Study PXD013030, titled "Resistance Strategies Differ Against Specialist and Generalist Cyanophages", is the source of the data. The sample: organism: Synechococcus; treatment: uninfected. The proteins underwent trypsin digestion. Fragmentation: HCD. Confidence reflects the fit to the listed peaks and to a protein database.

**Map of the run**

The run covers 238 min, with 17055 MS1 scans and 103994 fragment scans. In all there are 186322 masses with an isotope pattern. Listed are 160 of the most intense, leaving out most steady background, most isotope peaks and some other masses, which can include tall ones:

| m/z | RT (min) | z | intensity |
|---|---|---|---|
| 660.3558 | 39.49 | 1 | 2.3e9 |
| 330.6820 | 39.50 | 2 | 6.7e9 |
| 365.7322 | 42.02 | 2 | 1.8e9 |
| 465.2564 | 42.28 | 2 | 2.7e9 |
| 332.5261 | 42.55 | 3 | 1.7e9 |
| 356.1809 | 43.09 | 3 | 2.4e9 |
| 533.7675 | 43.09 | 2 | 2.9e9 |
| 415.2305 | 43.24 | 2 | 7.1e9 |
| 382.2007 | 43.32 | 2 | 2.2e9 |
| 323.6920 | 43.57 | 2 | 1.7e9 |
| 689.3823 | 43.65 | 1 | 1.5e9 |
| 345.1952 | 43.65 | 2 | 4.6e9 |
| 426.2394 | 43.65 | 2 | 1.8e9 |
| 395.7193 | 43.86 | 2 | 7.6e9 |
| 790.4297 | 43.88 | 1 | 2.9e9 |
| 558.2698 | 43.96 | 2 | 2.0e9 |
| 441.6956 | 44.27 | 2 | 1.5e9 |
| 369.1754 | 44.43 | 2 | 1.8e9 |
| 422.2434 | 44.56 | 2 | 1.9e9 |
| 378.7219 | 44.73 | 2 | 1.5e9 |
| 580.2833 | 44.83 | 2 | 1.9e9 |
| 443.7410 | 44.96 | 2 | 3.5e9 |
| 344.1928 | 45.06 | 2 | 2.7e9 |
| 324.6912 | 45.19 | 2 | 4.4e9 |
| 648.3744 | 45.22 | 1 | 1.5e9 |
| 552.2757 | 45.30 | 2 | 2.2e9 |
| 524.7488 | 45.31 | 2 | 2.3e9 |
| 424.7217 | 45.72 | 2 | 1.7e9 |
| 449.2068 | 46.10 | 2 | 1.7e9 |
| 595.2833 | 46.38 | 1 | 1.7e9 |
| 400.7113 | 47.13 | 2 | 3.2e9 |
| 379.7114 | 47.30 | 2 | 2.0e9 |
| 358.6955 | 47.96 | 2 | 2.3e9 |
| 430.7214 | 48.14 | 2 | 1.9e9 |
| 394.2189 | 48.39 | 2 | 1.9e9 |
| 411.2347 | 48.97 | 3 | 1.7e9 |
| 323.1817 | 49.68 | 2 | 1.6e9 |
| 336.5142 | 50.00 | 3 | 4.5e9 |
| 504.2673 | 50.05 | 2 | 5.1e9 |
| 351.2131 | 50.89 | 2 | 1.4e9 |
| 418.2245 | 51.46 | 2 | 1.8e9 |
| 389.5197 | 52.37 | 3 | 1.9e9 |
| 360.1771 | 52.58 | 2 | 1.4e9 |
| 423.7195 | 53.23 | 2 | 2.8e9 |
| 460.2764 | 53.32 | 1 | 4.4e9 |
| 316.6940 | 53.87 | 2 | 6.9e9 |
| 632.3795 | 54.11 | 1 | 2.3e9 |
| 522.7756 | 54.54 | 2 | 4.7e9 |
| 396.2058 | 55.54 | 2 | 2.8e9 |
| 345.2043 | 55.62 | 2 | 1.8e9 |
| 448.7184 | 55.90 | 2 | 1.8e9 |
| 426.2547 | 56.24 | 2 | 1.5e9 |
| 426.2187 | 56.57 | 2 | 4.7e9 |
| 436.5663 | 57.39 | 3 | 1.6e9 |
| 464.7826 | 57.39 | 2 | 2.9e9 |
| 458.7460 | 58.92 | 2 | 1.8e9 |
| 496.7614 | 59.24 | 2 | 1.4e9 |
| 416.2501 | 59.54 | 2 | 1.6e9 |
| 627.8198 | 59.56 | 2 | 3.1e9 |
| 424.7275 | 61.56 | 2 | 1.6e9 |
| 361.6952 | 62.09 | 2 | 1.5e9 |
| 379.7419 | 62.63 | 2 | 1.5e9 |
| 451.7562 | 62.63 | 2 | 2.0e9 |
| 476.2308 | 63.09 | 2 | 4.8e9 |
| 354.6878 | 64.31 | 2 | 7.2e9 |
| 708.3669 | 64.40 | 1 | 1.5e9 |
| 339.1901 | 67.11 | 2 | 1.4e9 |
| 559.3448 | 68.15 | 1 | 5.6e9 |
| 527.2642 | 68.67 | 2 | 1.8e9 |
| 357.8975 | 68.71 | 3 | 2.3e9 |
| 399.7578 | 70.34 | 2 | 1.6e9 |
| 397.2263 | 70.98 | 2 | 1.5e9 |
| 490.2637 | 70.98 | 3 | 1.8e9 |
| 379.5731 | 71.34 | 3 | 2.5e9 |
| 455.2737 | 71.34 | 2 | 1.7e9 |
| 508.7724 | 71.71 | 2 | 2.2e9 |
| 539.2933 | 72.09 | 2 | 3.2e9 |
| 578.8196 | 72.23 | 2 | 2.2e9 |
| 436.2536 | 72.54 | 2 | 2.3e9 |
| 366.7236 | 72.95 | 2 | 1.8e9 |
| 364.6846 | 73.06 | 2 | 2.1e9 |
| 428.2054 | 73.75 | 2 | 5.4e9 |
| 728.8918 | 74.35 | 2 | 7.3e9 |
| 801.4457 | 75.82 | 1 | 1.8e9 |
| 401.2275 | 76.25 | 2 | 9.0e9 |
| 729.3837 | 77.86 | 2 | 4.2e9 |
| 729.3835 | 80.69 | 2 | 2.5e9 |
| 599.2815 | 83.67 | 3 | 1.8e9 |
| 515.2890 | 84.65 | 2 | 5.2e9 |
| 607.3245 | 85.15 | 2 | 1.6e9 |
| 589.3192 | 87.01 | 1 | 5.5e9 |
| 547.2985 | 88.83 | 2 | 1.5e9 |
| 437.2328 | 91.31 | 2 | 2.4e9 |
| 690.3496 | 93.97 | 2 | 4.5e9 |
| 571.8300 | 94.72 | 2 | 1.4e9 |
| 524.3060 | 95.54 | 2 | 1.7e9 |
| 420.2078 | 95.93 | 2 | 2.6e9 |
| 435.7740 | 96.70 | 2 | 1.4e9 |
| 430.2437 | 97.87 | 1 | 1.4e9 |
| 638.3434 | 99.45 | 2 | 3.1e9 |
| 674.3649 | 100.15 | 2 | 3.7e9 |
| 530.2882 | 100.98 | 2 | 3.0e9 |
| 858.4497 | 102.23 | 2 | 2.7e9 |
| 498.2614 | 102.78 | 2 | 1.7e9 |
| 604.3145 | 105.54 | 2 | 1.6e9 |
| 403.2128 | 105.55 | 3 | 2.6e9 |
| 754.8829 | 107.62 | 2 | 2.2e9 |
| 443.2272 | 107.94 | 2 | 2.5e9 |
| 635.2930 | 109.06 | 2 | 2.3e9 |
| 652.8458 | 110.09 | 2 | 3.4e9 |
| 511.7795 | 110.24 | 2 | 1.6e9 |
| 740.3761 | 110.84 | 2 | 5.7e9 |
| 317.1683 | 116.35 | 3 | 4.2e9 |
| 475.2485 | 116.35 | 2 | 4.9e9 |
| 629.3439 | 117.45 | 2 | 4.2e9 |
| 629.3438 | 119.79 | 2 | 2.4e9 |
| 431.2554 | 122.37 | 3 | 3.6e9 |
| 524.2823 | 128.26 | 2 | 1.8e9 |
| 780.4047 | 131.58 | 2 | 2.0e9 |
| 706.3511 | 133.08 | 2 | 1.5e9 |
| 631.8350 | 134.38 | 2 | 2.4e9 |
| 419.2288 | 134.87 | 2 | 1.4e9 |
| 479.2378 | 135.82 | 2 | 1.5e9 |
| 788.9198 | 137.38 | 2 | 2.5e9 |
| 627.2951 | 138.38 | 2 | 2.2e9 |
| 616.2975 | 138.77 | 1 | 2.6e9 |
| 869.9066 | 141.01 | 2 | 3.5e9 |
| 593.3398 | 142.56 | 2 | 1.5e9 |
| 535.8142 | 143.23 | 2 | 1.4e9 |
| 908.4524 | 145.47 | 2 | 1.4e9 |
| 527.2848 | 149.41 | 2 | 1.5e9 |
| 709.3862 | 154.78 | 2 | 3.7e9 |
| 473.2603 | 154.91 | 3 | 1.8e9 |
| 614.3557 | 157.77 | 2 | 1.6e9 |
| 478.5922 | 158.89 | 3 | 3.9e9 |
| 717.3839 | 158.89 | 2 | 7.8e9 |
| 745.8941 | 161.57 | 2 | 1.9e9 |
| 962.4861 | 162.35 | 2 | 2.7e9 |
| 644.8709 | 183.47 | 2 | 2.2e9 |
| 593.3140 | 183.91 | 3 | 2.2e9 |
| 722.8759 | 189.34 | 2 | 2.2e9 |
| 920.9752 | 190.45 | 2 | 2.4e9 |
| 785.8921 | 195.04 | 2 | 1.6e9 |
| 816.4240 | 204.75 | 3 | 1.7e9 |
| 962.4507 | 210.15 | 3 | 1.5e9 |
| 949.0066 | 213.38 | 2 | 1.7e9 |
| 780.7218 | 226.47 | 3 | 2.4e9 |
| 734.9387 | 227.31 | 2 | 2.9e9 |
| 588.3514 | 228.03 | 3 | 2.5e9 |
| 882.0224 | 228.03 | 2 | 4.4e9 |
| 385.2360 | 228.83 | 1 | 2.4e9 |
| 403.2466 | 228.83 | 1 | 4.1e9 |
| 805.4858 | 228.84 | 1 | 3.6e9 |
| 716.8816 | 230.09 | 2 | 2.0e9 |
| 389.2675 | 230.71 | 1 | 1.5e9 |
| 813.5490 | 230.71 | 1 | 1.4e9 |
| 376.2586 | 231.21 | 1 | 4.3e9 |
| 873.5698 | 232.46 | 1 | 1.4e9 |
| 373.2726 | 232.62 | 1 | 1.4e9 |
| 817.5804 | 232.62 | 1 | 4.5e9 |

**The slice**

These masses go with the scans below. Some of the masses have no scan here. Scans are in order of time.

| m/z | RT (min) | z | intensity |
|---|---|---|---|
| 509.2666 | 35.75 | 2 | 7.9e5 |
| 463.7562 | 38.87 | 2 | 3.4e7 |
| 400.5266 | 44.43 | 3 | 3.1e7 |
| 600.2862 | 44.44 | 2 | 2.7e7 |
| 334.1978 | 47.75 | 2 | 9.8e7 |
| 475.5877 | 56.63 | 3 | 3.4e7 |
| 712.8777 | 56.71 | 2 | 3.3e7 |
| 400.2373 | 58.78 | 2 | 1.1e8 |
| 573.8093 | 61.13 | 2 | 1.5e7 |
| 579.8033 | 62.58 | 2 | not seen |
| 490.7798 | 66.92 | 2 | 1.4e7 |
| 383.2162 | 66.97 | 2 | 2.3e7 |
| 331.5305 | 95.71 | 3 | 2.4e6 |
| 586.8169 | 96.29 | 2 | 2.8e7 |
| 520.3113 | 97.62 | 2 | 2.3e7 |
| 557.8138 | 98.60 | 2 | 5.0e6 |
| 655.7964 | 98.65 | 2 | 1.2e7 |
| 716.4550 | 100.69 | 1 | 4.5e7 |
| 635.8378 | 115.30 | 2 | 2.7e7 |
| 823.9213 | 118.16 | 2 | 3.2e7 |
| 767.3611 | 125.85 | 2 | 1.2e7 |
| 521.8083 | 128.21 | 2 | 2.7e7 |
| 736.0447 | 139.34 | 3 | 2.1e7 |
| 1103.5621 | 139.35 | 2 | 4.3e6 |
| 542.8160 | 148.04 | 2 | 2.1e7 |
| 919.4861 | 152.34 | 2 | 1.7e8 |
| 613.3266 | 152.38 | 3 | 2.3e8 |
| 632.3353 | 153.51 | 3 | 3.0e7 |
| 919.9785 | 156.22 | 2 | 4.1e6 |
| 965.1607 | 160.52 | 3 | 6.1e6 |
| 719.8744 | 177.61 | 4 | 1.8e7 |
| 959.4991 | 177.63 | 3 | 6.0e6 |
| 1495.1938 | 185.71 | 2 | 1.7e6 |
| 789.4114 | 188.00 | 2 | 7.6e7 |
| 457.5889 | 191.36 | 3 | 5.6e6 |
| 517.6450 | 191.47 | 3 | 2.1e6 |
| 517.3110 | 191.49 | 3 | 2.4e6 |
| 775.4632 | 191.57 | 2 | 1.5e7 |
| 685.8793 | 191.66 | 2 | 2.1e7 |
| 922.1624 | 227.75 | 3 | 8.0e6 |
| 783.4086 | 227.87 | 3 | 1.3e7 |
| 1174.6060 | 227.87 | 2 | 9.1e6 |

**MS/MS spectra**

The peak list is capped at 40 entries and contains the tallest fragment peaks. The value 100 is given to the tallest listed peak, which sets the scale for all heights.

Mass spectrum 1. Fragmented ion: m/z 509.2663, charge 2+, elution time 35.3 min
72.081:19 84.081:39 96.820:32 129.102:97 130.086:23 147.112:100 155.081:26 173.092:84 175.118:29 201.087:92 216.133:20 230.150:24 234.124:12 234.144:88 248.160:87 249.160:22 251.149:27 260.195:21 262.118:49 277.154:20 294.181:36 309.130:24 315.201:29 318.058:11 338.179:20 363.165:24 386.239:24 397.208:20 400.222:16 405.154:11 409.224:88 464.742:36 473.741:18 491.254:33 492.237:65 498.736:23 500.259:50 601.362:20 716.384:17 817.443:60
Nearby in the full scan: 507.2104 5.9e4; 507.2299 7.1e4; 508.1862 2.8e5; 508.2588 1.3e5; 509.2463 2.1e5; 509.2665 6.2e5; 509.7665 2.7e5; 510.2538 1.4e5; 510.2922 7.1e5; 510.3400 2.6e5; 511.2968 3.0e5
Labelled peaks:
ion	m/z
y1 +K	147.112
y3 +PA	315.201
y4 +A	386.239
y6 +SK	601.362
y7 +D	716.384
y8 +T	817.443
y8 2+	409.224
y9 2+ +E	473.741
b2 +AE	201.087
y1-H2O	129.102
y1-NH3	130.086
y5-NH3 2+	249.160
y8-H2O 2+	400.222
y9-H2O 2+	464.742
a2	173.092
precursor-H2O 2+	500.259
int(SK)	216.133
K-NH3 immonium	84.081
Peptide call: AETDSKAPAK
Confidence in the match: secure
Lower-ranked matches: none found

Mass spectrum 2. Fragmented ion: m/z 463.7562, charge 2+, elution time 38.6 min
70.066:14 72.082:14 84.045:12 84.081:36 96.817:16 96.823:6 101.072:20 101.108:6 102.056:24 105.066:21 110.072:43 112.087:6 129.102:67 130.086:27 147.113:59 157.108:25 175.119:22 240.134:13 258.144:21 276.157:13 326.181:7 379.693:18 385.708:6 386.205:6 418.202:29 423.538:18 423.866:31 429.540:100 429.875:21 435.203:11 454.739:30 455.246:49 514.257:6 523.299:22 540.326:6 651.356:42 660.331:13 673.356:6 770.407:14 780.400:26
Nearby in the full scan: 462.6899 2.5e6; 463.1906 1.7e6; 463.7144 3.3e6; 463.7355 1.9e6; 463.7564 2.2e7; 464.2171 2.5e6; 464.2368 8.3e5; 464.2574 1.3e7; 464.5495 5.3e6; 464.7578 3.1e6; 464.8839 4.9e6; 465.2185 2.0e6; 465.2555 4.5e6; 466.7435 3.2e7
Labelled peaks:
ion	m/z
y1 +K	147.113
y2 +E	276.157
y6	673.356
y7 +P	770.407
y7 2+	385.708
b5	523.299
b6 +Q	651.356
b6 2+	326.181
b7 +E	780.400
y1-H2O	129.102
y1-NH3	130.086
y2-H2O	258.144
y3-H2O	386.205
precursor-NH3 2+	455.246
P immonium	70.066
E-H2O immonium	84.045
K-NH3 immonium	84.081
Q immonium	101.072
K immonium	101.108
E immonium	102.056
R-NH3 immonium	112.087
Peptide call: RPPTAQEK
Confidence in the match: secure
Lower-ranked matches: none found

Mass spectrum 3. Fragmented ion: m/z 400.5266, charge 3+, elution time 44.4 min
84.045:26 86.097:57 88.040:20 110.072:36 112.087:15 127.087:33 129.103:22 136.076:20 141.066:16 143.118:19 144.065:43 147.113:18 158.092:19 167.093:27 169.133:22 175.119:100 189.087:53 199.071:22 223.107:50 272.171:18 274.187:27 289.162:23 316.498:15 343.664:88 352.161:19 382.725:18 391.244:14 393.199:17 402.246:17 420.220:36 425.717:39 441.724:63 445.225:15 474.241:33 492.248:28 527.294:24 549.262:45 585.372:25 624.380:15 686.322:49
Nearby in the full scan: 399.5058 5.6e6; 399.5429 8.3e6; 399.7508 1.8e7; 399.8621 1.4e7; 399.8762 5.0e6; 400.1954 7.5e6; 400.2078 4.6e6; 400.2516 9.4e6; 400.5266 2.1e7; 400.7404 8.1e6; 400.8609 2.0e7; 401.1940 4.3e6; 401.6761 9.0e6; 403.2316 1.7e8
Labelled peaks:
ion	m/z
y1 +R	175.119
y4 +SAS	420.220
y5 +E	549.262
y6 +H	686.322
y6 2+	343.664
y7 2+ +V	393.199
y8 2+ +P	441.724
y9 2+ +T	492.248
y1-NH3	158.092
b2-H2O	199.071
a1	88.040
a2	189.087
E-H2O immonium	84.045
H immonium	110.072
R-NH3 immonium	112.087
Peptide call: DTTPVHESASR
Confidence in the match: secure
Lower-ranked matches: none found

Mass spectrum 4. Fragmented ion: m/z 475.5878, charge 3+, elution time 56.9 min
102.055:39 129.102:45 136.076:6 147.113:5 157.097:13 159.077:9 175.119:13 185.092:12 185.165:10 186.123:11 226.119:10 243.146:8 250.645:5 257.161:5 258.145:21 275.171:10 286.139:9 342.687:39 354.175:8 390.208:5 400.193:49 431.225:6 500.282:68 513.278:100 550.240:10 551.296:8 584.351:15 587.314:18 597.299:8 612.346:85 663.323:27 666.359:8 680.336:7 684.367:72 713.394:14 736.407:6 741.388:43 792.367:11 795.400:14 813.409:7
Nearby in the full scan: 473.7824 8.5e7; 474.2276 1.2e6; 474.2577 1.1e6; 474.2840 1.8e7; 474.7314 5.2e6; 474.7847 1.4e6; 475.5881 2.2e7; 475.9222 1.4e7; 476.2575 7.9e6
Labelled peaks:
ion	m/z
y1 +K	147.113
y2 +Q	275.171
y4 +PQ	500.282
y4 2+	250.645
y5 +S	587.314
y6 +P	684.367
y6 2+	342.687
y7 +E	813.409
b3 +RQD	400.193
b4 +L	513.278
b5 +V	612.346
b6 +E	741.388
y1-H2O	129.102
y2-H2O	257.161
y2-NH3	258.145
y6-H2O	666.359
y7-H2O	795.400
a5	584.351
a6	713.394
int(PS-CO)	157.097
int(PS)	185.092
int(PQ)	226.119
int(PQQ)	354.175
E immonium	102.055
Peptide call: RQDLVEPSPQQK
Confidence in the match: secure
Lower-ranked matches: none found

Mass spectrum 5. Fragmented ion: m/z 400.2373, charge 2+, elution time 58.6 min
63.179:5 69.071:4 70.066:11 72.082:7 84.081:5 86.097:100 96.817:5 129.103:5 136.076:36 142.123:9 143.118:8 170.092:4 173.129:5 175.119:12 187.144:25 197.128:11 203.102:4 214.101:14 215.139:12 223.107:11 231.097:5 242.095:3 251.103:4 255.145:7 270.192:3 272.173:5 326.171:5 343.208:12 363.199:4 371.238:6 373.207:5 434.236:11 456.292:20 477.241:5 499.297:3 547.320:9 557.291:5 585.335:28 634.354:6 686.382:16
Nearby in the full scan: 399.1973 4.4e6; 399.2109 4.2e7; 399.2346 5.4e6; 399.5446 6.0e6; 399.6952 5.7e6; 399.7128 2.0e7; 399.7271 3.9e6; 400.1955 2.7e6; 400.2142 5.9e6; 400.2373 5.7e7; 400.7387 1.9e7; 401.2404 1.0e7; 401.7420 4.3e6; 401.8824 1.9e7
Labelled peaks:
ion	m/z
y1 +R	175.119
y2 +P	272.173
y3 +A	343.208
y4 +I	456.292
y5 +E	585.335
y6 +T	686.382
b2 +IT	215.139
y2-NH3	255.145
b2-H2O	197.128
b3-H2O	326.171
a2	187.144
int(TE-CO)	203.102
int(TE)	231.097
P immonium	70.066
L/I immonium	86.097
Peptide call: ITEIAPR
Confidence in the match: secure
Lower-ranked matches: none found

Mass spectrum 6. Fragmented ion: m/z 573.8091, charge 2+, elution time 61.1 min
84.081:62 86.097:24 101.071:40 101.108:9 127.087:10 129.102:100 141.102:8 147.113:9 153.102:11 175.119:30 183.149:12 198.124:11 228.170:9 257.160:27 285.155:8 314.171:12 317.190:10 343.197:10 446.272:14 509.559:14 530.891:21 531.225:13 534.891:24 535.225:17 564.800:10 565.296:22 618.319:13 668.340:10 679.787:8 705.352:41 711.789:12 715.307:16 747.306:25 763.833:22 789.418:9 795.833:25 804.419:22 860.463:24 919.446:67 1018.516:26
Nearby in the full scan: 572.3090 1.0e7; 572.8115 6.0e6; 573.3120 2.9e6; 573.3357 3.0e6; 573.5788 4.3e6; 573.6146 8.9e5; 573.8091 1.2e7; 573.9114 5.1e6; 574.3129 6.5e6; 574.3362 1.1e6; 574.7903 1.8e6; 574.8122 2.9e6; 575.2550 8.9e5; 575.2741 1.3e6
Labelled peaks:
ion	m/z
y1 +R	175.119
y4 +TIG	446.272
y6 +GD	618.319
y7 +S	705.352
y8 +V	804.419
y9 +D	919.446
y10 +V	1018.516
b2 +KV	228.170
b3 +D	343.197
a1	101.108
precursor-H2O 2+	564.800
precursor-NH3 2+	565.296
int(VDV)	314.171
K-NH3 immonium	84.081
L/I immonium	86.097
Peptide call: KVDVSGDTIGR
Confidence in the match: secure
Lower-ranked matches: none found

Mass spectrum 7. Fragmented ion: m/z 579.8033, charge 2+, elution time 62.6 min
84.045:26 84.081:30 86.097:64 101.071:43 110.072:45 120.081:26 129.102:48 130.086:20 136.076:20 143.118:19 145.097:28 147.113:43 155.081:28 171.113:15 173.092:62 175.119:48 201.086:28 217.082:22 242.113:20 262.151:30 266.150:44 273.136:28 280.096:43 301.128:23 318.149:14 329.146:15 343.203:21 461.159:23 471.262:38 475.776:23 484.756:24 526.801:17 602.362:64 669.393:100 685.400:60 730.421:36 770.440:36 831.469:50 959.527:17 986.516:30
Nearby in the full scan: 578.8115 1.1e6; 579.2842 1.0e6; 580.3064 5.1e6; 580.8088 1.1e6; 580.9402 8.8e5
Labelled peaks:
ion	m/z
y1 +K	147.113
y6	669.393
y7 +T	770.440
y9 +SE	986.516
b2 +AT	173.092
y1-H2O	129.102
y1-NH3	130.086
y9-H2O 2+	484.756
b2-H2O	155.081
b3-H2O	242.113
a2	145.097
E-H2O immonium	84.045
K-NH3 immonium	84.081
L/I immonium	86.097
Q immonium	101.071
Peptide call: ATSETPPQLSK
Confidence in the match: probable
Lower-ranked matches: none found
Probable co-eluting peptide: AEQTQGGLISR, charge 2, m/z 580.31; its peaks: y1 175.119, b2 201.086, y2 262.151, b3 329.146, y6 602.362, y7 730.421, y8 831.469, y9 959.527

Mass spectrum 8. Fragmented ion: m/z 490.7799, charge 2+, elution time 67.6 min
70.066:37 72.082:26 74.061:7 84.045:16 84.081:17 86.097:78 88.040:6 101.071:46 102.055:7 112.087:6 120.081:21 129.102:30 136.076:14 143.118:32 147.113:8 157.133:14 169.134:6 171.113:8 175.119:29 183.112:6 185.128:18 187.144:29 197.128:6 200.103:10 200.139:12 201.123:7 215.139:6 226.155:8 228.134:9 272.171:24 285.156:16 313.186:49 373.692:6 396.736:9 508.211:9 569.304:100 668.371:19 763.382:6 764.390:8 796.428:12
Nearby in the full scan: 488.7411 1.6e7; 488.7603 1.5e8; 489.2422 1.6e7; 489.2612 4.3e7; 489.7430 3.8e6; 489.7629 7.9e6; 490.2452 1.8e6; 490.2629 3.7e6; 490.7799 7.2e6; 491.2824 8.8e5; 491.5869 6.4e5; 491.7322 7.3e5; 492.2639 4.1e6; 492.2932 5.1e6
Labelled peaks:
ion	m/z
y1 +R	175.119
y2 +P	272.171
y5 +PAE	569.304
y5 2+	285.156
y6 +V	668.371
y7 +Q	796.428
b2 +IA	185.128
b3 +Q	313.186
a2	157.133
int(VP-CO)	169.134
int(VP)	197.128
int(AQ)	200.103
int(QV-CO)	200.139
int(QV)	228.134
P immonium	70.066
V immonium	72.082
E-H2O immonium	84.045
L/I immonium	86.097
Q immonium	101.071
E immonium	102.055
R-NH3 immonium	112.087
Peptide call: IAQVPAEPR
Confidence in the match: secure
Lower-ranked matches: none found

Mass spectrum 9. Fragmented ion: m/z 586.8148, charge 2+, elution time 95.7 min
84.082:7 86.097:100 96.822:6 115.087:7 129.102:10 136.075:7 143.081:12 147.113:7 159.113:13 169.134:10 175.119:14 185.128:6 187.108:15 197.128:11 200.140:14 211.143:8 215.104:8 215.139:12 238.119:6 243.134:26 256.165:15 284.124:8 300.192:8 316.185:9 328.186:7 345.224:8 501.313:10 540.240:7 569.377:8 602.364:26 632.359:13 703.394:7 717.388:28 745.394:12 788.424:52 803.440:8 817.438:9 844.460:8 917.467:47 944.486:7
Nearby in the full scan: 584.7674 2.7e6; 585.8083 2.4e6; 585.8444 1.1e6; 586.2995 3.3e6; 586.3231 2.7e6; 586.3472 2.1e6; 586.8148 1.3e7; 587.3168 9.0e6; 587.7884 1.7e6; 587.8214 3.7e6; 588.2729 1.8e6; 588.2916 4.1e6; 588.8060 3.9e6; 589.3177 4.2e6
Labelled peaks:
ion	m/z
y1 +R	175.119
y3 +GL	345.224
y5 +GV	501.313
y6 +T	602.364
y7 +D	717.388
y8 +A	788.424
y9 +E	917.467
b2 +AA	143.081
b3 +I	256.165
a2	115.087
int(AI)	185.128
int(IE-CO)	215.139
int(IE)	243.134
L/I immonium	86.097
Peptide call: AAIEADTGVGLR
Confidence in the match: secure
Lower-ranked matches: none found

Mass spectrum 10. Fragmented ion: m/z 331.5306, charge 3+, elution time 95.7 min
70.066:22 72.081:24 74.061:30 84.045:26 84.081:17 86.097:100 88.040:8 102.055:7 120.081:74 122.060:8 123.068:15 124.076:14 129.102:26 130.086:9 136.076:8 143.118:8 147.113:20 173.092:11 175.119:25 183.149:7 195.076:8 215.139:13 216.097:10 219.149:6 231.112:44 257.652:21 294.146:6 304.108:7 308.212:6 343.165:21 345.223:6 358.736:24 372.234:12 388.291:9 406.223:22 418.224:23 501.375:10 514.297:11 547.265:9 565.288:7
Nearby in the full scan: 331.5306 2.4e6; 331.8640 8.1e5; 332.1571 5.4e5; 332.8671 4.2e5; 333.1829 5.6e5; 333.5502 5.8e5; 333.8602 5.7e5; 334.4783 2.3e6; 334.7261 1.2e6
Labelled peaks:
ion	m/z
y1 +K	147.113
y1 2+	74.061
y3 +LK	388.291
y4 +L	501.375
y5 2+ +N	308.212
y6 2+ +T	358.736
y1-H2O	129.102
y1-NH3	130.086
a1	102.055
E-H2O immonium	84.045
K-NH3 immonium	84.081
L/I immonium	86.097
F immonium	120.081
Peptide call: EFTNLLKK
Confidence in the match: secure
Lower-ranked matches: none found

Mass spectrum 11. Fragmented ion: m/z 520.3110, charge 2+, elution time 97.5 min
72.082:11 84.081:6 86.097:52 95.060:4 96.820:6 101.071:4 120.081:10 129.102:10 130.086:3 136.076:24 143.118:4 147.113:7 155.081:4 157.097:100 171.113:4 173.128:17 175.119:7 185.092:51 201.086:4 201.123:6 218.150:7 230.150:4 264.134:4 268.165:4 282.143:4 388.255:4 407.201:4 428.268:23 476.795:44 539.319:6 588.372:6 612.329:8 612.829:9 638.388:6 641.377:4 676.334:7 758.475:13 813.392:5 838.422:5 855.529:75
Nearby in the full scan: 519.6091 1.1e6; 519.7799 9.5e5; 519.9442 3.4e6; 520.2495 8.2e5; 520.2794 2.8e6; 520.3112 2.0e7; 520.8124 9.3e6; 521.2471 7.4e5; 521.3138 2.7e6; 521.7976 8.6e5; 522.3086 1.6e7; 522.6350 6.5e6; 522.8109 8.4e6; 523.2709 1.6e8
Labelled peaks:
ion	m/z
y1 +K	147.113
y2 +A	218.150
y4 +AV	388.255
y6 +TV	588.372
y8 +GL	758.475
y9 +P	855.529
y9 2+	428.268
y10 2+ +P	476.795
b2 +SP	185.092
b3 +P	282.143
y1-H2O	129.102
y1-NH3	130.086
y2-NH3	201.123
b3-H2O	264.134
a2	157.097
int(GL-CO)	143.118
int(PG)	155.081
int(GL)	171.113
int(PGL)	268.165
int(PGLTVA)	539.319
V immonium	72.082
K-NH3 immonium	84.081
L/I immonium	86.097
Peptide call: SPPGLTVAVAK
Confidence in the match: secure
Lower-ranked matches: none found

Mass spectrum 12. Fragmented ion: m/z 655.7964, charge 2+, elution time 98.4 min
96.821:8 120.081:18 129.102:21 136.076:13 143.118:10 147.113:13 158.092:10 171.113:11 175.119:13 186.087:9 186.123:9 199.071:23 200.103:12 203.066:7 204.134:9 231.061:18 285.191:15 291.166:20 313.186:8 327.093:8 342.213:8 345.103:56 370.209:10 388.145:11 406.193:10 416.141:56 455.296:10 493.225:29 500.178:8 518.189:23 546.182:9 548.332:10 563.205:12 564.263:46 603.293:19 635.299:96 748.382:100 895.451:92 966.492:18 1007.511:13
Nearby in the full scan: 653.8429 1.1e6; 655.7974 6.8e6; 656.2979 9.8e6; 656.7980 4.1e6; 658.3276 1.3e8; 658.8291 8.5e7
Labelled peaks:
ion	m/z
y1 +K	147.113
y2 +G	204.134
y3 +S	291.166
y4 +D	406.193
y5 +S	493.225
y6 +A	564.263
y7 +A	635.299
y8 +L	748.382
y9 +F	895.451
y10 +A	966.492
b2 +DD	231.061
b3 +N	345.103
b4 +A	416.141
b5 +F	563.205
y1-H2O	129.102
y2-H2O	186.123
b3-H2O	327.093
b5-NH3	546.182
a2	203.066
a4	388.145
int(NA-CO)	158.092
int(NA)	186.087
F immonium	120.081
Peptide call: DDNAFLAASDSGK
Confidence in the match: secure
Lower-ranked matches: none found

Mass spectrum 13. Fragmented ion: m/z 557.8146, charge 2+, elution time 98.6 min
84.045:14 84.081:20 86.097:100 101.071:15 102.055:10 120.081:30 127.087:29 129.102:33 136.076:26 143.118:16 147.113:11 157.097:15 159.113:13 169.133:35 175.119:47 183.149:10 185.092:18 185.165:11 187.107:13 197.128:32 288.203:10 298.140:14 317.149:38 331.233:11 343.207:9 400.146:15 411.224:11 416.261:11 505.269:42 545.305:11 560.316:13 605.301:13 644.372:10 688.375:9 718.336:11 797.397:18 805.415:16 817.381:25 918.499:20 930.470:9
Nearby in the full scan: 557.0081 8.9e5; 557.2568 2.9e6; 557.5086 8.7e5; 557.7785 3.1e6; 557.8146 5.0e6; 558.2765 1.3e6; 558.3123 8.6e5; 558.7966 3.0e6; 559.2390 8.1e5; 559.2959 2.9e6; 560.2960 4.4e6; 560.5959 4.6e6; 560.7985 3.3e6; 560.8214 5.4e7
Labelled peaks:
ion	m/z
y1 +R	175.119
y6	605.301
y8 +SL	805.415
y9 +L	918.499
b2 +PV	197.128
a2	169.133
Q-NH3 immonium	84.045
L/I immonium	86.097
Q immonium	101.071
Peptide call: PVLSLSGASQR
Confidence in the match: favoured
Lower-ranked matches: none found

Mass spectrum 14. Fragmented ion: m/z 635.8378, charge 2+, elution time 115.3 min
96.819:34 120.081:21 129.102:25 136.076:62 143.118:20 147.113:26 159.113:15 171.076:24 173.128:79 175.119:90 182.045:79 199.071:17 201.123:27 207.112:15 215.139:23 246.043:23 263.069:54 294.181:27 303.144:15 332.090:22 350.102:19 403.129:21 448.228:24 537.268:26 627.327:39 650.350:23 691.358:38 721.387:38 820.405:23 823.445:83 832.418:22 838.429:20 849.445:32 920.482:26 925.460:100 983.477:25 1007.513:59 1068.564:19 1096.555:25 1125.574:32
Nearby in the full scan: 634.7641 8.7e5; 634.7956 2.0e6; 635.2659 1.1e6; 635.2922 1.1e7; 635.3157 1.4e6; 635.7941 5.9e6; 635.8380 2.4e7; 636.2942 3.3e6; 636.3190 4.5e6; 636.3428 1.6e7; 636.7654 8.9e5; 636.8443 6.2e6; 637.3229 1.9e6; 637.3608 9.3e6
Labelled peaks:
ion	m/z
y1 +R	175.119
y6	823.445
b4	448.228
b7 +PQF	820.405
b8 +Y	983.477
b9 +I	1096.555
y8-NH3	1125.574
a9	1068.564
precursor-NH3 2+	627.327
F immonium	120.081
Y immonium	136.076
Peptide call: AGYRPQFYIR
Confidence in the match: favoured
Lower-ranked matches: none found

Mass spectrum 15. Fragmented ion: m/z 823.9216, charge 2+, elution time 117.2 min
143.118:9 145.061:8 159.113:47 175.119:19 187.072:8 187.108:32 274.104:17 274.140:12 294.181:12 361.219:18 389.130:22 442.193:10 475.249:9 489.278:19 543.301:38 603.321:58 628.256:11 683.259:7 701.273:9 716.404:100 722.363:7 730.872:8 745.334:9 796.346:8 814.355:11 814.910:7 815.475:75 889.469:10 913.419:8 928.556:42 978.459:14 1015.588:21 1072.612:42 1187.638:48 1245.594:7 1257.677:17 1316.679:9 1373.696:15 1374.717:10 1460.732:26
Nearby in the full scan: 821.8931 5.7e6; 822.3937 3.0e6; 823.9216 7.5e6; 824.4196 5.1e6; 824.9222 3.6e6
Labelled peaks:
ion	m/z
y1 +R	175.119
y3 +SV	361.219
y4 +Q	489.278
y5 +N	603.321
y6 +L	716.404
y7 +V	815.475
y8 +L	928.556
y9 +S	1015.588
y10 +G	1072.612
y11 +D	1187.638
y12 +E	1316.679
y13 +G	1373.696
y14 +S	1460.732
y14 2+	730.872
b2 +SV	187.108
b3 +S	274.140
y14-NH3 2+	722.363
b5-H2O	442.193
b8-H2O	701.273
b9-H2O	814.355
b10-H2O	913.419
a2	159.113
precursor-H2O 2+	814.910
int(SG)	145.061
int(GE)	187.072
int(SGE)	274.104
int(SGED)	389.130
Peptide call: SVSGEDGSLVLNQSVR
Confidence in the match: secure
Lower-ranked matches: none found

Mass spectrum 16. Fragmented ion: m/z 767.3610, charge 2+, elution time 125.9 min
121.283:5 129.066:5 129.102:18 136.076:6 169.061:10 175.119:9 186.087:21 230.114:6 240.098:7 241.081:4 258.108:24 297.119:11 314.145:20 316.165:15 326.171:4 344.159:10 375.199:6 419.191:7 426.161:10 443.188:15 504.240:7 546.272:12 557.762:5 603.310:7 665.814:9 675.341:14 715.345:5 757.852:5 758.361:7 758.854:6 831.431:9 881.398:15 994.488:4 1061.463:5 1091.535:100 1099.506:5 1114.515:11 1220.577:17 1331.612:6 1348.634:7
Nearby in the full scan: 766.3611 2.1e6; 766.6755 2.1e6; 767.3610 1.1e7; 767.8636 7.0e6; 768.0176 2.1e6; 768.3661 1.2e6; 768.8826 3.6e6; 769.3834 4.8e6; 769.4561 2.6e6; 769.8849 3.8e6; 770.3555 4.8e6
Labelled peaks:
ion	m/z
y1 +R	175.119
y3 +AE	375.199
y4 +E	504.240
y5 +V	603.310
y7 +DY	881.398
y8 +I	994.488
y9 +P	1091.535
y9 2+	546.272
y10 +E	1220.577
y11 +Q	1348.634
b2 +GQ	186.087
b3 +Q	314.145
b4 +E	443.188
y11-NH3	1331.612
y11-H2O 2+	665.814
b2-NH3	169.061
b3-NH3	297.119
b4-NH3	426.161
precursor-H2O 2+	758.361
precursor-NH3 2+	758.854
int(QE-CO)	230.114
int(QE-H2O)	240.098
int(QE)	258.108
int(PID)	326.171
Y immonium	136.076
Peptide call: GQQEPIDYVEAER
Confidence in the match: secure
Lower-ranked matches: none found

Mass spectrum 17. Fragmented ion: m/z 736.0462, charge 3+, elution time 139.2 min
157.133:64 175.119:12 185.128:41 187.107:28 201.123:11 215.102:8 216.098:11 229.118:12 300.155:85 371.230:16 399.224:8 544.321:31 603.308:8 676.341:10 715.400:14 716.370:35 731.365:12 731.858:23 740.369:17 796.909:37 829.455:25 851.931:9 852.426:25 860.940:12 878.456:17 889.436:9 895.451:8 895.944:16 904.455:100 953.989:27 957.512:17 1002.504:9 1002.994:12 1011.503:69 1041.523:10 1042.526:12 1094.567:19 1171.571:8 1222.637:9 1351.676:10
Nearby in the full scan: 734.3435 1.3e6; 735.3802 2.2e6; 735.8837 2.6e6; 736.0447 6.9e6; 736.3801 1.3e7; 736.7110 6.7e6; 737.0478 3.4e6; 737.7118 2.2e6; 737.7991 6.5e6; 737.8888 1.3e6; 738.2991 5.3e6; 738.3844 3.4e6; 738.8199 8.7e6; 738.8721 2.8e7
Labelled peaks:
ion	m/z
y1 +R	175.119
y5	544.321
y7 +GD	716.370
y8 +L	829.455
y9 +Q	957.512
y10 +H	1094.567
y11 +Q	1222.637
y12 +E	1351.676
y12 2+	676.341
y13 2+ +Q	740.369
y14 2+ +L	796.909
y15 2+ +Q	860.940
y16 2+ +S	904.455
y17 2+ +V	953.989
y18 2+ +D	1011.503
b2 +AL	185.128
b3 +D	300.155
b4 +V	399.224
y11-NH3 2+	603.308
y13-H2O 2+	731.365
y13-NH3 2+	731.858
y15-H2O 2+	851.931
y15-NH3 2+	852.426
y16-H2O 2+	895.451
y16-NH3 2+	895.944
y18-H2O 2+	1002.504
y18-NH3 2+	1002.994
a2	157.133
a4	371.230
int(VS)	187.107
int(LD-CO)	201.123
int(DV)	215.102
int(SQ)	216.098
int(LD)	229.118
Peptide call: ALDVSQLQEQHQLGDAQLGR
Confidence in the match: secure
Lower-ranked matches: none found

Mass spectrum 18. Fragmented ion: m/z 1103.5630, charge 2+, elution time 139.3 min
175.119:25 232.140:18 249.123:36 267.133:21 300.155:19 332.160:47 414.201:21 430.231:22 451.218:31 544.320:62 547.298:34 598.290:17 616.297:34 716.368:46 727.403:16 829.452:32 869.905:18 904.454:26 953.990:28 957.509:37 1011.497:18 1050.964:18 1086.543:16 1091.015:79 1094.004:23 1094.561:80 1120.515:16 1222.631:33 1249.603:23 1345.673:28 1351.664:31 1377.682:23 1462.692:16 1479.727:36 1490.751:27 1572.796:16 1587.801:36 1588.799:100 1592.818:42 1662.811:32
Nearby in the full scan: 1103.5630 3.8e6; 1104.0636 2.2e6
The same neutral mass as scan 17, in a different charge state and at about the same time. Shared peaks include that scan's y8, y9, y10, y11, y12, y16 2+, y17 2+ and y18 2+.
Labelled peaks:
ion	m/z
y1 +R	175.119
y2 +G	232.140
y5 +AQL	544.320
y7 +GD	716.368
y8 +L	829.452
y9 +Q	957.509
y10 +H	1094.561
y11 +Q	1222.631
y12 +E	1351.664
y13 +Q	1479.727
y14 +L	1592.818
y16 2+ +SQ	904.454
y17 2+ +V	953.990
y18 2+ +D	1011.497
b3 +ALD	300.155
b7	727.403
b11	1249.603
b12 +Q	1377.682
b13 +L	1490.751
b15 +GD	1662.811
y13-NH3	1462.692
b11-H2O 2+	616.297
int(QLGD)	414.201
Peptide call: ALDVSQLQEQHQLGDAQLGR
Confidence in the match: secure
Lower-ranked matches: none found

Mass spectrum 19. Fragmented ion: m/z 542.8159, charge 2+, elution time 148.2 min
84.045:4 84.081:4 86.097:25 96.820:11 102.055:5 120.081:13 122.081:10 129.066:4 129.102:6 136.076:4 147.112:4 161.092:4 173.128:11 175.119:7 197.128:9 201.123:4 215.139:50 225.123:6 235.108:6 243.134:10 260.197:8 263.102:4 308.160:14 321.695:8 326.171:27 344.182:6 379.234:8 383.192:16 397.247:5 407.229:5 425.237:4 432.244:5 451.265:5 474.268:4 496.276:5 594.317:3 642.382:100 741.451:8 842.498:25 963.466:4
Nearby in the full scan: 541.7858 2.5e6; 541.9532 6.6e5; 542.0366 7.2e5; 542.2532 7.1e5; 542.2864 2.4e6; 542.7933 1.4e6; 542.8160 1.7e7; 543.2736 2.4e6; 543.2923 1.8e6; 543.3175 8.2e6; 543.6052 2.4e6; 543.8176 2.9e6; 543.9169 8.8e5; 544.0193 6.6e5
Labelled peaks:
ion	m/z
y1 +K	147.112
y2 +L	260.197
y4 +GD	432.244
y6 +PL	642.382
y6 2+	321.695
y7 +V	741.451
y8 +T	842.498
b2 +EI	243.134
b3 +T	344.182
y1-H2O	129.102
b2-H2O	225.123
b3-H2O	326.171
b4-H2O	425.237
a1	102.055
a2	215.139
int(TV-CO)	173.128
int(VP)	197.128
int(TV)	201.123
int(PLGD)	383.192
int(PLGDL)	496.276
E-H2O immonium	84.045
K-NH3 immonium	84.081
L/I immonium	86.097
Peptide call: EITVPLGDLK
Confidence in the match: secure
Lower-ranked matches: none found

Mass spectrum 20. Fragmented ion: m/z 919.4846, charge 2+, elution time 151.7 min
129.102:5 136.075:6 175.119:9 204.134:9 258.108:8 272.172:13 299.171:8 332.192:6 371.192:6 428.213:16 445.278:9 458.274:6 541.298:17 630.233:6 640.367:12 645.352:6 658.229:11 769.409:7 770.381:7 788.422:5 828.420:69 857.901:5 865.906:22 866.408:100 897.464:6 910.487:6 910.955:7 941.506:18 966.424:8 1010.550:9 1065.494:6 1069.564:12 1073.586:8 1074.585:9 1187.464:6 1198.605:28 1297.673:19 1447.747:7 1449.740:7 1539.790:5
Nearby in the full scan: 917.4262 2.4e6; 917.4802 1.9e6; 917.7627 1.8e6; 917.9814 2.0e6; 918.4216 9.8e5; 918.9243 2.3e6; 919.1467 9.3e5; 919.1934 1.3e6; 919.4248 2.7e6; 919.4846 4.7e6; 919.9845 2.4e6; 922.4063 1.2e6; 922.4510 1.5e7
Labelled peaks:
ion	m/z
y1 +R	175.119
y2 +P	272.172
y4 +SV	458.274
y8	828.420
y9 +L	941.506
y10 +Q	1069.564
y11 +E	1198.605
y12 +V	1297.673
y14 +EL	1539.790
b3 +AVQ	299.171
b4 +E	428.213
b5 +L	541.298
b6 +V	640.367
b7 +E	769.409
b8 +Q	897.464
b9 +L	1010.550
precursor-H2O 2+	910.487
int(QE)	258.108
int(QEL)	371.192
Peptide call: AVQELVEQLPASDSVPR
Confidence in the match: secure
Lower-ranked matches: none found

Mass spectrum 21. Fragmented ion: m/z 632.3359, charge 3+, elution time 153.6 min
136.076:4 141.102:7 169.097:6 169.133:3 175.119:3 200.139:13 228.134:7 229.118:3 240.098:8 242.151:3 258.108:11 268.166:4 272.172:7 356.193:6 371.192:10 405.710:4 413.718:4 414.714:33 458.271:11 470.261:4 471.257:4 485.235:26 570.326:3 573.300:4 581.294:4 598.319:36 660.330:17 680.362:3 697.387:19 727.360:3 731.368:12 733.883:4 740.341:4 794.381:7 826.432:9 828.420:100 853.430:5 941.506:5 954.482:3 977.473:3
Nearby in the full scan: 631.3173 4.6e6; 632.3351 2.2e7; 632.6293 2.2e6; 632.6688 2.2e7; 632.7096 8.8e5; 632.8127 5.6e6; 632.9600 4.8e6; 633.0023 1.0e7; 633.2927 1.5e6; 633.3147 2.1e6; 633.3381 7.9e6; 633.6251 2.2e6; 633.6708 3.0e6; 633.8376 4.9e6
Against scan 20, this peptide measures about 57.03 Da heavier. Recurring here: scan 20's y1, y2, y4, y8 and y9. Moved by the same mass: scan 20's b3 to 356.193, b4 to 485.235, b5 to 598.319, b6 to 697.387, b7 to 826.432.
Labelled peaks:
ion	m/z
y1 +R	175.119
y2 +P	272.172
y4 +SV	458.271
y5 +D	573.300
y6 +S	660.330
y7 +A	731.368
y8 +P	828.420
y8 2+	414.714
y9 +L	941.506
y9 2+	471.257
b2 +(+57.02)-AV	228.134
b3 +Q	356.193
b4 +E	485.235
b5 +L	598.319
b6 +V	697.387
b7 +E	826.432
b8 +Q	954.482
y8-H2O 2+	405.710
b5-NH3	581.294
b6-NH3	680.362
a2	200.139
a5	570.326
int(PA-CO)	141.102
int(PA)	169.097
int(VE)	229.118
int(QE-H2O)	240.098
int(QL)	242.151
int(QE)	258.108
int(QEL)	371.192
int(VQEL)	470.261
Peptide call: (+57.02)-AVQELVEQLPASDSVPR
Confidence in the match: favoured
Lower-ranked matches: none found

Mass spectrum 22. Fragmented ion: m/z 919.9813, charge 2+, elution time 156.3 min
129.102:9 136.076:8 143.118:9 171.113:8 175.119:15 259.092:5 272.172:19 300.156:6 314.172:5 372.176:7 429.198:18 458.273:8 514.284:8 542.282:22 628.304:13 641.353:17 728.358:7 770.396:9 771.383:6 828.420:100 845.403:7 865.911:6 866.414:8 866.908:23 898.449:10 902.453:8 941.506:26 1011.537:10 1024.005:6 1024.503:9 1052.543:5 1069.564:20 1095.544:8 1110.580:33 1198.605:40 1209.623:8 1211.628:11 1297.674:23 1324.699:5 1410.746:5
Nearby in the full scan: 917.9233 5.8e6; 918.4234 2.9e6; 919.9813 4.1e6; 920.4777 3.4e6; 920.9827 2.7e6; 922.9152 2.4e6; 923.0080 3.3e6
Compared with scan 20, the neutral mass is about 0.99 Da heavier. The peaks in common include that scan's y1, y2, y4, y8, y9, y10, y11 and y12. Moved by the same mass: that scan's b3 to 300.156, b4 to 429.198, b5 to 542.282, b6 to 641.353, b7 to 770.396.
Labelled peaks:
ion	m/z
y1 +R	175.119
y2 +P	272.172
y4 +SV	458.273
y8	828.420
y9 +L	941.506
y10 +Q	1069.564
y11 +E	1198.605
y12 +V	1297.674
y13 +L	1410.746
b2 +AV	171.113
b3 +Q(+0.98)	300.156
b4 +E	429.198
b5 +L	542.282
b6 +V	641.353
b7 +E	770.396
b8 +Q	898.449
b9 +L	1011.537
y10-NH3	1052.543
a2	143.118
a5	514.284
int(Q(+0.98)E)	259.092
int(Q(+0.98)EL)	372.176
Peptide call: AVQ(+0.98)ELVEQLPASDSVPR
Confidence in the match: secure
Lower-ranked matches: none found

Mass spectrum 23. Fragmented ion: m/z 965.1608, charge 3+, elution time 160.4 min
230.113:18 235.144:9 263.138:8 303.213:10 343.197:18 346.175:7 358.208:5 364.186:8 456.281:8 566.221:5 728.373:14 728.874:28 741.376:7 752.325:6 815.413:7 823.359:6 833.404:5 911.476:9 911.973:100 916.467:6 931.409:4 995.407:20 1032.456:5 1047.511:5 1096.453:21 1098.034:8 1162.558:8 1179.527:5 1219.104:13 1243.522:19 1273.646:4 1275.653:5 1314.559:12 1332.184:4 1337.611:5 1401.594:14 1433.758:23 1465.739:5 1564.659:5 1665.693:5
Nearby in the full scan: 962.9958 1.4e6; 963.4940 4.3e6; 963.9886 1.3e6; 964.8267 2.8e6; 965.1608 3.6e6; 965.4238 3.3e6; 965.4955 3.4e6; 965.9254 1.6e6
Labelled peaks:
ion	m/z
y2 +KR	303.213
y14 2+	815.413
y16 2+ +TT	916.467
y18 2+ +FD	1047.511
y19 2+ +T	1098.034
y20 2+ +E	1162.558
y21 2+ +L	1219.104
y23 2+ +LI	1332.184
b2 +TQ	230.113
b3 +L	343.197
b4 +I	456.281
Peptide call: TQLILETFDTTPQM(+15.99)TVDVEKAPDKR selected as M+1
Confidence in the match: probable
Lower-ranked matches: none found

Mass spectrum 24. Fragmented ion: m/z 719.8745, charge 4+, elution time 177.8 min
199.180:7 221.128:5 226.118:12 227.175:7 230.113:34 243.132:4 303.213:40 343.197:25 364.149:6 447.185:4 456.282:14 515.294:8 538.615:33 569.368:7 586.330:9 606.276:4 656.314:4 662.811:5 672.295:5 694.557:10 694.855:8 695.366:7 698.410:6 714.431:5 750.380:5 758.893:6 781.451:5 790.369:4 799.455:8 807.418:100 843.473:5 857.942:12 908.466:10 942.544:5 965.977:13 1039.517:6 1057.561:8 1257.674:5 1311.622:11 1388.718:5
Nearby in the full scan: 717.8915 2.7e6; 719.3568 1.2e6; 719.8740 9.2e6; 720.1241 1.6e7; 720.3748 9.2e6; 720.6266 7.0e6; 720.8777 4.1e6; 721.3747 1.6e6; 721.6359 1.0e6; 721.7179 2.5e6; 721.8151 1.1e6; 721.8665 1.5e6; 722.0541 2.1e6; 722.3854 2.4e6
Labelled peaks:
ion	m/z
y2 +KR	303.213
y4 +PD	515.294
y5 +A	586.330
y6 +K	714.431
y7 +E	843.473
y8 +V	942.544
y9 +D	1057.561
y11 +TV	1257.674
y12 +M	1388.718
y13 2+ +Q	758.893
y14 2+ +P	807.418
y14 3+	538.615
y15 2+ +T	857.942
y16 2+ +T	908.466
y17 2+ +D	965.977
y18 2+ +F	1039.517
b2 +TQ	230.113
b3 +L	343.197
b4 +I	456.282
b5 +L	569.368
b6 +E	698.410
b7 +T	799.455
y13-NH3 2+	750.380
b7-H2O	781.451
int(LI-CO)	199.180
int(PQ)	226.118
int(LI)	227.175
int(LE)	243.132
int(TFD)	364.149
Peptide call: TQLILETFDTTPQMTVDVEKAPDKR
Confidence in the match: secure
Lower-ranked matches: none found

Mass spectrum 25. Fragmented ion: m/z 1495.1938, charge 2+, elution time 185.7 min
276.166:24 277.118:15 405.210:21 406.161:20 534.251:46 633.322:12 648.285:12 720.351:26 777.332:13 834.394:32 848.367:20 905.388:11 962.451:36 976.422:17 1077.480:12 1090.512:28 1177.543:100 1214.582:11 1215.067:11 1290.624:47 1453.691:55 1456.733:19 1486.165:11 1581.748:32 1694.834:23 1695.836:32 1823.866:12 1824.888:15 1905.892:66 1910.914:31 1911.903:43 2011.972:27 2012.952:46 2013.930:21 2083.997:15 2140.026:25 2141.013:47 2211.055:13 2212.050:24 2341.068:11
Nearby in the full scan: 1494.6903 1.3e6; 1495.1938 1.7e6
Labelled peaks:
ion	m/z
y2 +TR	276.166
y3 +E	405.210
y4 +E	534.251
y5 +V	633.322
y6 +S	720.351
y7 +N	834.394
y8 +Q	962.451
y9 +Q	1090.512
y10 +S	1177.543
y11 +L	1290.624
y12 +Y	1453.691
y13 +Q	1581.748
y14 +L	1694.834
y15 +E	1823.866
y16 +S	1910.914
y17 +T	2011.972
y19 +GA	2140.026
y20 +A	2211.055
b2 +FE	277.118
b3 +E	406.161
b5 +LE	648.285
b6 +E	777.332
b7 +A	848.367
b8 +G	905.388
b9 +A	976.422
b10 +T	1077.480
y14 iso1	1695.836
y16 iso1	1911.903
y19 iso1	2141.013
y20 iso1	2212.050
Peptide call: FEELEEAGATSELQYLSQQNSVEETR selected as M+2
Confidence in the match: secure
Lower-ranked matches: none found

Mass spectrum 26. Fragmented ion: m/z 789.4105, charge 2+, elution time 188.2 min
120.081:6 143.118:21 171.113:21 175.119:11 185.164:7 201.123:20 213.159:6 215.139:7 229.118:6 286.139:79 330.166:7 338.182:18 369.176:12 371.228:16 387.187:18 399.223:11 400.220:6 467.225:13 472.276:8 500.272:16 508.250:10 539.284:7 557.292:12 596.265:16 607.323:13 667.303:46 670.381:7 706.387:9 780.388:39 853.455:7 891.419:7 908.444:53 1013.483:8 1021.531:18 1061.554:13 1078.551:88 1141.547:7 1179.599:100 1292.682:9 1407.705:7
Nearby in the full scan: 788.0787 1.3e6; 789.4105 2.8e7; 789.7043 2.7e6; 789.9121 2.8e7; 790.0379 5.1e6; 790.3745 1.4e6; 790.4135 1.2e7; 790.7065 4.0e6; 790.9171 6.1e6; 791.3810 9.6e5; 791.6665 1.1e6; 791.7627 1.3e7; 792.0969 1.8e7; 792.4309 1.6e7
Labelled peaks:
ion	m/z
y1 +R	175.119
y2 +Y	338.182
y3 +E	467.225
y4 +E	596.265
y5 +A	667.303
y6 +I	780.388
y7 +Q	908.444
y8 +L	1021.531
y9 +G	1078.551
y10 +T	1179.599
y11 +L	1292.682
y12 +D	1407.705
b2 +GL	171.113
b3 +D	286.139
b4 +L	399.223
b5 +T	500.272
b6 +G	557.292
b7 +L	670.381
y7-NH3	891.419
b6-H2O	539.284
a2	143.118
a4	371.228
a5	472.276
int(LD-CO)	201.123
int(LT)	215.139
int(LD)	229.118
int(DLT)	330.166
int(DLTG)	387.187
int(TGLQ)	400.220
Peptide call: GLDLTGLQIAEEYR
Confidence in the match: uncertain
Lower-ranked matches: GLDITGLQIAEEYR (uncertain)
Mass alone cannot separate the I and L versions.
Probable co-eluting peptide: IVGYDAYTQSQGAC(+57.02)FVVFEGR, charge 3, m/z 789.71; its peaks: b2 213.159, y4 508.250, y5 607.323, y6 706.387, y7 853.455, y8 1013.483, y10 1141.547

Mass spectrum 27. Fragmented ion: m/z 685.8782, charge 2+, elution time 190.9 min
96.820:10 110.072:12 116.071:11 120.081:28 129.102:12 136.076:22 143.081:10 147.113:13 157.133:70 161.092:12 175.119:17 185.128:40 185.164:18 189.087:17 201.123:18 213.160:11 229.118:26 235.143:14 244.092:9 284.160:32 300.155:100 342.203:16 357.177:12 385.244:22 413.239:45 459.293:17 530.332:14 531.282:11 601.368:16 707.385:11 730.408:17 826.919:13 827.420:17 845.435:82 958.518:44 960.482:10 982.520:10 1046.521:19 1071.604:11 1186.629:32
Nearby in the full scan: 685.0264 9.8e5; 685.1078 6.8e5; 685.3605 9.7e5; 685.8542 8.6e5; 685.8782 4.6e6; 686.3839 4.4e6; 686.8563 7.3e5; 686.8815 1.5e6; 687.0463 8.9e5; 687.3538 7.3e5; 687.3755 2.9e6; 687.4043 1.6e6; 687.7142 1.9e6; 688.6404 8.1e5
Labelled peaks:
ion	m/z
y1 +K	147.113
y4 +AQL	459.293
y5 +A	530.332
y6 +A	601.368
y7 +E	730.408
y8 +D	845.435
y9 +I	958.518
y10 +L	1071.604
y11 +D	1186.629
b2 +AI	185.128
b3 +D	300.155
b4 +L	413.239
y1-H2O	129.102
y8-H2O	827.420
a2	157.133
a4	385.244
int(AA)	143.081
int(ID-CO)	201.123
int(ID)	229.118
int(IDL)	342.203
Peptide call: AIDLIDEAAAQLK
Confidence in the match: secure
Lower-ranked matches: none found

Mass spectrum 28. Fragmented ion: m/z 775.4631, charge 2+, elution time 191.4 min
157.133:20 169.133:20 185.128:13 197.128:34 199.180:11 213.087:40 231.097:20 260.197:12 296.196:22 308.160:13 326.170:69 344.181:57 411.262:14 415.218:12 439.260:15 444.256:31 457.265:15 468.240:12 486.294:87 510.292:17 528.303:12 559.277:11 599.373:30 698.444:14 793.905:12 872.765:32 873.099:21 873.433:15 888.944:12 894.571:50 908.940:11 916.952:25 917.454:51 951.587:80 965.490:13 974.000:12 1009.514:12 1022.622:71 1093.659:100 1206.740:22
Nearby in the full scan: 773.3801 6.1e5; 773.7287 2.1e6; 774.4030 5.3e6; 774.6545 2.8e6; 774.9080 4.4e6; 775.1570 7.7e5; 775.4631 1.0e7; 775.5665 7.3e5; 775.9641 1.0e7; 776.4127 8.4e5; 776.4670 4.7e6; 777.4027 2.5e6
Labelled peaks:
ion	m/z
y2 +LK	260.197
y4 +PE	486.294
y5 +L	599.373
y6 +V	698.444
y8 +PV	894.571
y9 +G	951.587
y10 +A	1022.622
y11 +A	1093.659
y12 +I	1206.740
b2 +ET	231.097
b3 +L	344.181
b4 +I	457.265
b5 +A	528.303
b2-H2O	213.087
b3-H2O	326.170
b4-H2O	439.260
b5-H2O	510.292
int(IA-CO)	157.133
int(PV-CO)	169.133
int(IA)	185.128
int(PV)	197.128
int(PVV)	296.196
Peptide call: ETLIAAGPVVLPELK
Confidence in the match: secure
Lower-ranked matches: none found

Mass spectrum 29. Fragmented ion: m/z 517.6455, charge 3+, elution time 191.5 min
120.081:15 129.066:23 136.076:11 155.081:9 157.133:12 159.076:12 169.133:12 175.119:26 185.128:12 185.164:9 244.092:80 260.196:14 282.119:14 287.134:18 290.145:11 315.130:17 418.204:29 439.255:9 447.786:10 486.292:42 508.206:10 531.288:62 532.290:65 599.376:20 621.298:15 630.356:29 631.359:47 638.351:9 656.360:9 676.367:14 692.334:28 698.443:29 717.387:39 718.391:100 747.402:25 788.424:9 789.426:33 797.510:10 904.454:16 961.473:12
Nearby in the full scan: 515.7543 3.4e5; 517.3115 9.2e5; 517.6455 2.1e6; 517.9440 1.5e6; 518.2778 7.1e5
Labelled peaks:
ion	m/z
y2 +LK	260.196
y4 +PE	486.292
y5 +L	599.376
y6 +V	698.443
y7 +V	797.510
y8 2+ +P	447.786
b7	656.360
b4-H2O	439.255
b7-H2O	638.351
Peptide call: ETLIAAGPVVLPELK selected as M+1
Confidence in the match: probable
Lower-ranked matches: none found

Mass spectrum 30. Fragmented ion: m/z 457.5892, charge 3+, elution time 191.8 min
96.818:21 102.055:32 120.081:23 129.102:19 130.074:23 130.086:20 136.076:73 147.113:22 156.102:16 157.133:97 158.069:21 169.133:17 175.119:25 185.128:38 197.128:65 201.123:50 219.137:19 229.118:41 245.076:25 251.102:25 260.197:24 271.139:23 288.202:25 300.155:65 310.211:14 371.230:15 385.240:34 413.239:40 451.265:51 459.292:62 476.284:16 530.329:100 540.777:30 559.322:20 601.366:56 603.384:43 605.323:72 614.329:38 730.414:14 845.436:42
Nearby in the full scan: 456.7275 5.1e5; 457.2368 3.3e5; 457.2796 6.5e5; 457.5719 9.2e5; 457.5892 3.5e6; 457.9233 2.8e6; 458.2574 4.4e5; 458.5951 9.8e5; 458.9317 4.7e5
Same neutral mass as scan 27, at another charge. The peaks in common include scan 27's b3, b4, y1, y4, y5, y6, y7 and y8.
Labelled peaks:
ion	m/z
y1 +K	147.113
y2 +L	260.197
y4 +AQ	459.292
y5 +A	530.329
y6 +A	601.366
y7 +E	730.414
y8 +D	845.436
b2 +AI	185.128
b3 +D	300.155
b4 +L	413.239
y1-H2O	129.102
y1-NH3	130.086
y3-NH3	371.230
a2	157.133
int(ID-CO)	201.123
int(ID)	229.118
int(DE)	245.076
int(AAQ)	271.139
E immonium	102.055
Peptide call: AIDLIDEAAAQLK
Confidence in the match: secure
Lower-ranked matches: none found

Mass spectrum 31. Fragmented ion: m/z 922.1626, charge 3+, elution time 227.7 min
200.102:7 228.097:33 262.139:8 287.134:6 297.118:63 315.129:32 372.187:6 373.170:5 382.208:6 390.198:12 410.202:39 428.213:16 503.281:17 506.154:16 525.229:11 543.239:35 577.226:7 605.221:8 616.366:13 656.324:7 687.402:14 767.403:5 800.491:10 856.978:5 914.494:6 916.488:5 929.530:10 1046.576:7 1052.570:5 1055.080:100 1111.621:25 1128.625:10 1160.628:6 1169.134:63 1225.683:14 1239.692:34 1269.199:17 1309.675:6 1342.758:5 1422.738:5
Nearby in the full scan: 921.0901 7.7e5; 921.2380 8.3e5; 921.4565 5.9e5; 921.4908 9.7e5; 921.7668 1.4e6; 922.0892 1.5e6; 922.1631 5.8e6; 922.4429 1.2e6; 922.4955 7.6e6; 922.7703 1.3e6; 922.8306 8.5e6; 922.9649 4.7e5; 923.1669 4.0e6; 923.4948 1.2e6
Labelled peaks:
ion	m/z
y19 2+	1055.080
y21 2+ +LD	1169.134
y22 2+ +L	1225.683
y21-NH3 2+	1160.628
int(DQA)	315.129
int(LDQA)	428.213
Peptide call: LEALLDQAQQAGRVLIGGEINRDQR selected as M+1
Confidence in the match: uncertain
Lower-ranked matches: none found

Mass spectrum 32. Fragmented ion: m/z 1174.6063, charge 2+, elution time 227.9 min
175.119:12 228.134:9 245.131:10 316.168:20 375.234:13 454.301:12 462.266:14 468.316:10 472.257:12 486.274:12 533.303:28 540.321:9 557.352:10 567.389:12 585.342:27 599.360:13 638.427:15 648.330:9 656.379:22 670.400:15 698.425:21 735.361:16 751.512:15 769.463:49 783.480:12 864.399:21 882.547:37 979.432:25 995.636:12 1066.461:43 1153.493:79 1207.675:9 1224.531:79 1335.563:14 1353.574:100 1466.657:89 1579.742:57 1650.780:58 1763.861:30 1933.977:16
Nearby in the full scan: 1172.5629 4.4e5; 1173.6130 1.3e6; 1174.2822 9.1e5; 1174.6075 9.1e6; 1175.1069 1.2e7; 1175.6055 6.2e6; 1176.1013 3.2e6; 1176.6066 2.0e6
Labelled peaks:
ion	m/z
y1 +R	175.119
y3 +SL	375.234
y4 +S	462.266
y5 +A	533.303
y6 +D	648.330
y7 +S	735.361
y8 +E	864.399
y9 +D	979.432
y10 +S	1066.461
y11 +S	1153.493
y12 +A	1224.531
y13 +E	1353.574
y14 +L	1466.657
y15 +L	1579.742
y16 +A	1650.780
y17 +L	1763.861
y19 +GL	1933.977
b2 +LM	245.131
b3 +A	316.168
b5 +VG	472.257
b6 +L	585.342
b7 +L	698.425
b8 +A	769.463
b9 +L	882.547
b10 +L	995.636
y13-H2O	1335.563
int(AVG)	228.134
Peptide call: LMAVGLLALLEASSDESDASSLR
Confidence in the match: secure
Lower-ranked matches: none found

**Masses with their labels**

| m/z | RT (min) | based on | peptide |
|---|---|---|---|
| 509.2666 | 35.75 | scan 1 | AETDSKAPAK |
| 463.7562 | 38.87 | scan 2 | RPPTAQEK |
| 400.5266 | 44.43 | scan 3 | DTTPVHESASR |
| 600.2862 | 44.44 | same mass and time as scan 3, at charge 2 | DTTPVHESASR |
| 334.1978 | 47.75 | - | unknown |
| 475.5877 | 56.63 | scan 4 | RQDLVEPSPQQK |
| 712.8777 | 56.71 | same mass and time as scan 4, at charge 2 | RQDLVEPSPQQK |
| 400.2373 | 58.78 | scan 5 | ITEIAPR |
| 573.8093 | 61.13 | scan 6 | KVDVSGDTIGR |
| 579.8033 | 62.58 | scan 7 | ATSETPPQLSK |
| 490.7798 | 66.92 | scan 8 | IAQVPAEPR |
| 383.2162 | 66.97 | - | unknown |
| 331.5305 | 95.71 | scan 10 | EFTNLLKK |
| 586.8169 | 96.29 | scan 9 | AAIEADTGVGLR |
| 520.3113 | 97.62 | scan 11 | SPPGLTVAVAK |
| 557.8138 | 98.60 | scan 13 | PVLSLSGASQR (uncertain) |
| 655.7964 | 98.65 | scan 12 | DDNAFLAASDSGK |
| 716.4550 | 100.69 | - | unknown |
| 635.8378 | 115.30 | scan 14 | AGYRPQFYIR (uncertain) |
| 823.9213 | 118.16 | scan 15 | SVSGEDGSLVLNQSVR |
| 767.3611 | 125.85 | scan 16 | GQQEPIDYVEAER |
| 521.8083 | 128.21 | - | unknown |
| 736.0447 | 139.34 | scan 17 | ALDVSQLQEQHQLGDAQLGR |
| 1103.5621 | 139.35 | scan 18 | ALDVSQLQEQHQLGDAQLGR |
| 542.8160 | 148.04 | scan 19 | EITVPLGDLK |
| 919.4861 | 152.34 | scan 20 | AVQELVEQLPASDSVPR |
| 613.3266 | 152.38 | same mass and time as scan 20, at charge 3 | AVQELVEQLPASDSVPR |
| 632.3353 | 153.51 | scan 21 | (+57.02)-AVQELVEQLPASDSVPR (uncertain) |
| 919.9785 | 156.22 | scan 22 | AVQ(+0.98)ELVEQLPASDSVPR |
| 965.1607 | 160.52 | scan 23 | TQLILETFDTTPQM(+15.99)TVDVEKAPDKR selected as M+1 |
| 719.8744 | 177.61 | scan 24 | TQLILETFDTTPQMTVDVEKAPDKR |
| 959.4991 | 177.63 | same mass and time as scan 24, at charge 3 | TQLILETFDTTPQMTVDVEKAPDKR |
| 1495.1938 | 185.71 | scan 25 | FEELEEAGATSELQYLSQQNSVEETR selected as M+2 |
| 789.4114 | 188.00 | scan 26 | GLDLTGLQIAEEYR (I or L uncertain) |
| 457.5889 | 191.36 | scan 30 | AIDLIDEAAAQLK |
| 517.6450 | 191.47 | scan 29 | ETLIAAGPVVLPELK selected as M+1 |
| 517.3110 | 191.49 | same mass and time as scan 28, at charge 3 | ETLIAAGPVVLPELK |
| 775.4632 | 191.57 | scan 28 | ETLIAAGPVVLPELK |
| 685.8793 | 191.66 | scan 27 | AIDLIDEAAAQLK |
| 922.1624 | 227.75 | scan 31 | LEALLDQAQQAGRVLIGGEINRDQR selected as M+1 (uncertain) |
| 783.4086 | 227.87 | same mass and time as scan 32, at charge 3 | LMAVGLLALLEASSDESDASSLR |
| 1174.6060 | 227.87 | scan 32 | LMAVGLLALLEASSDESDASSLR |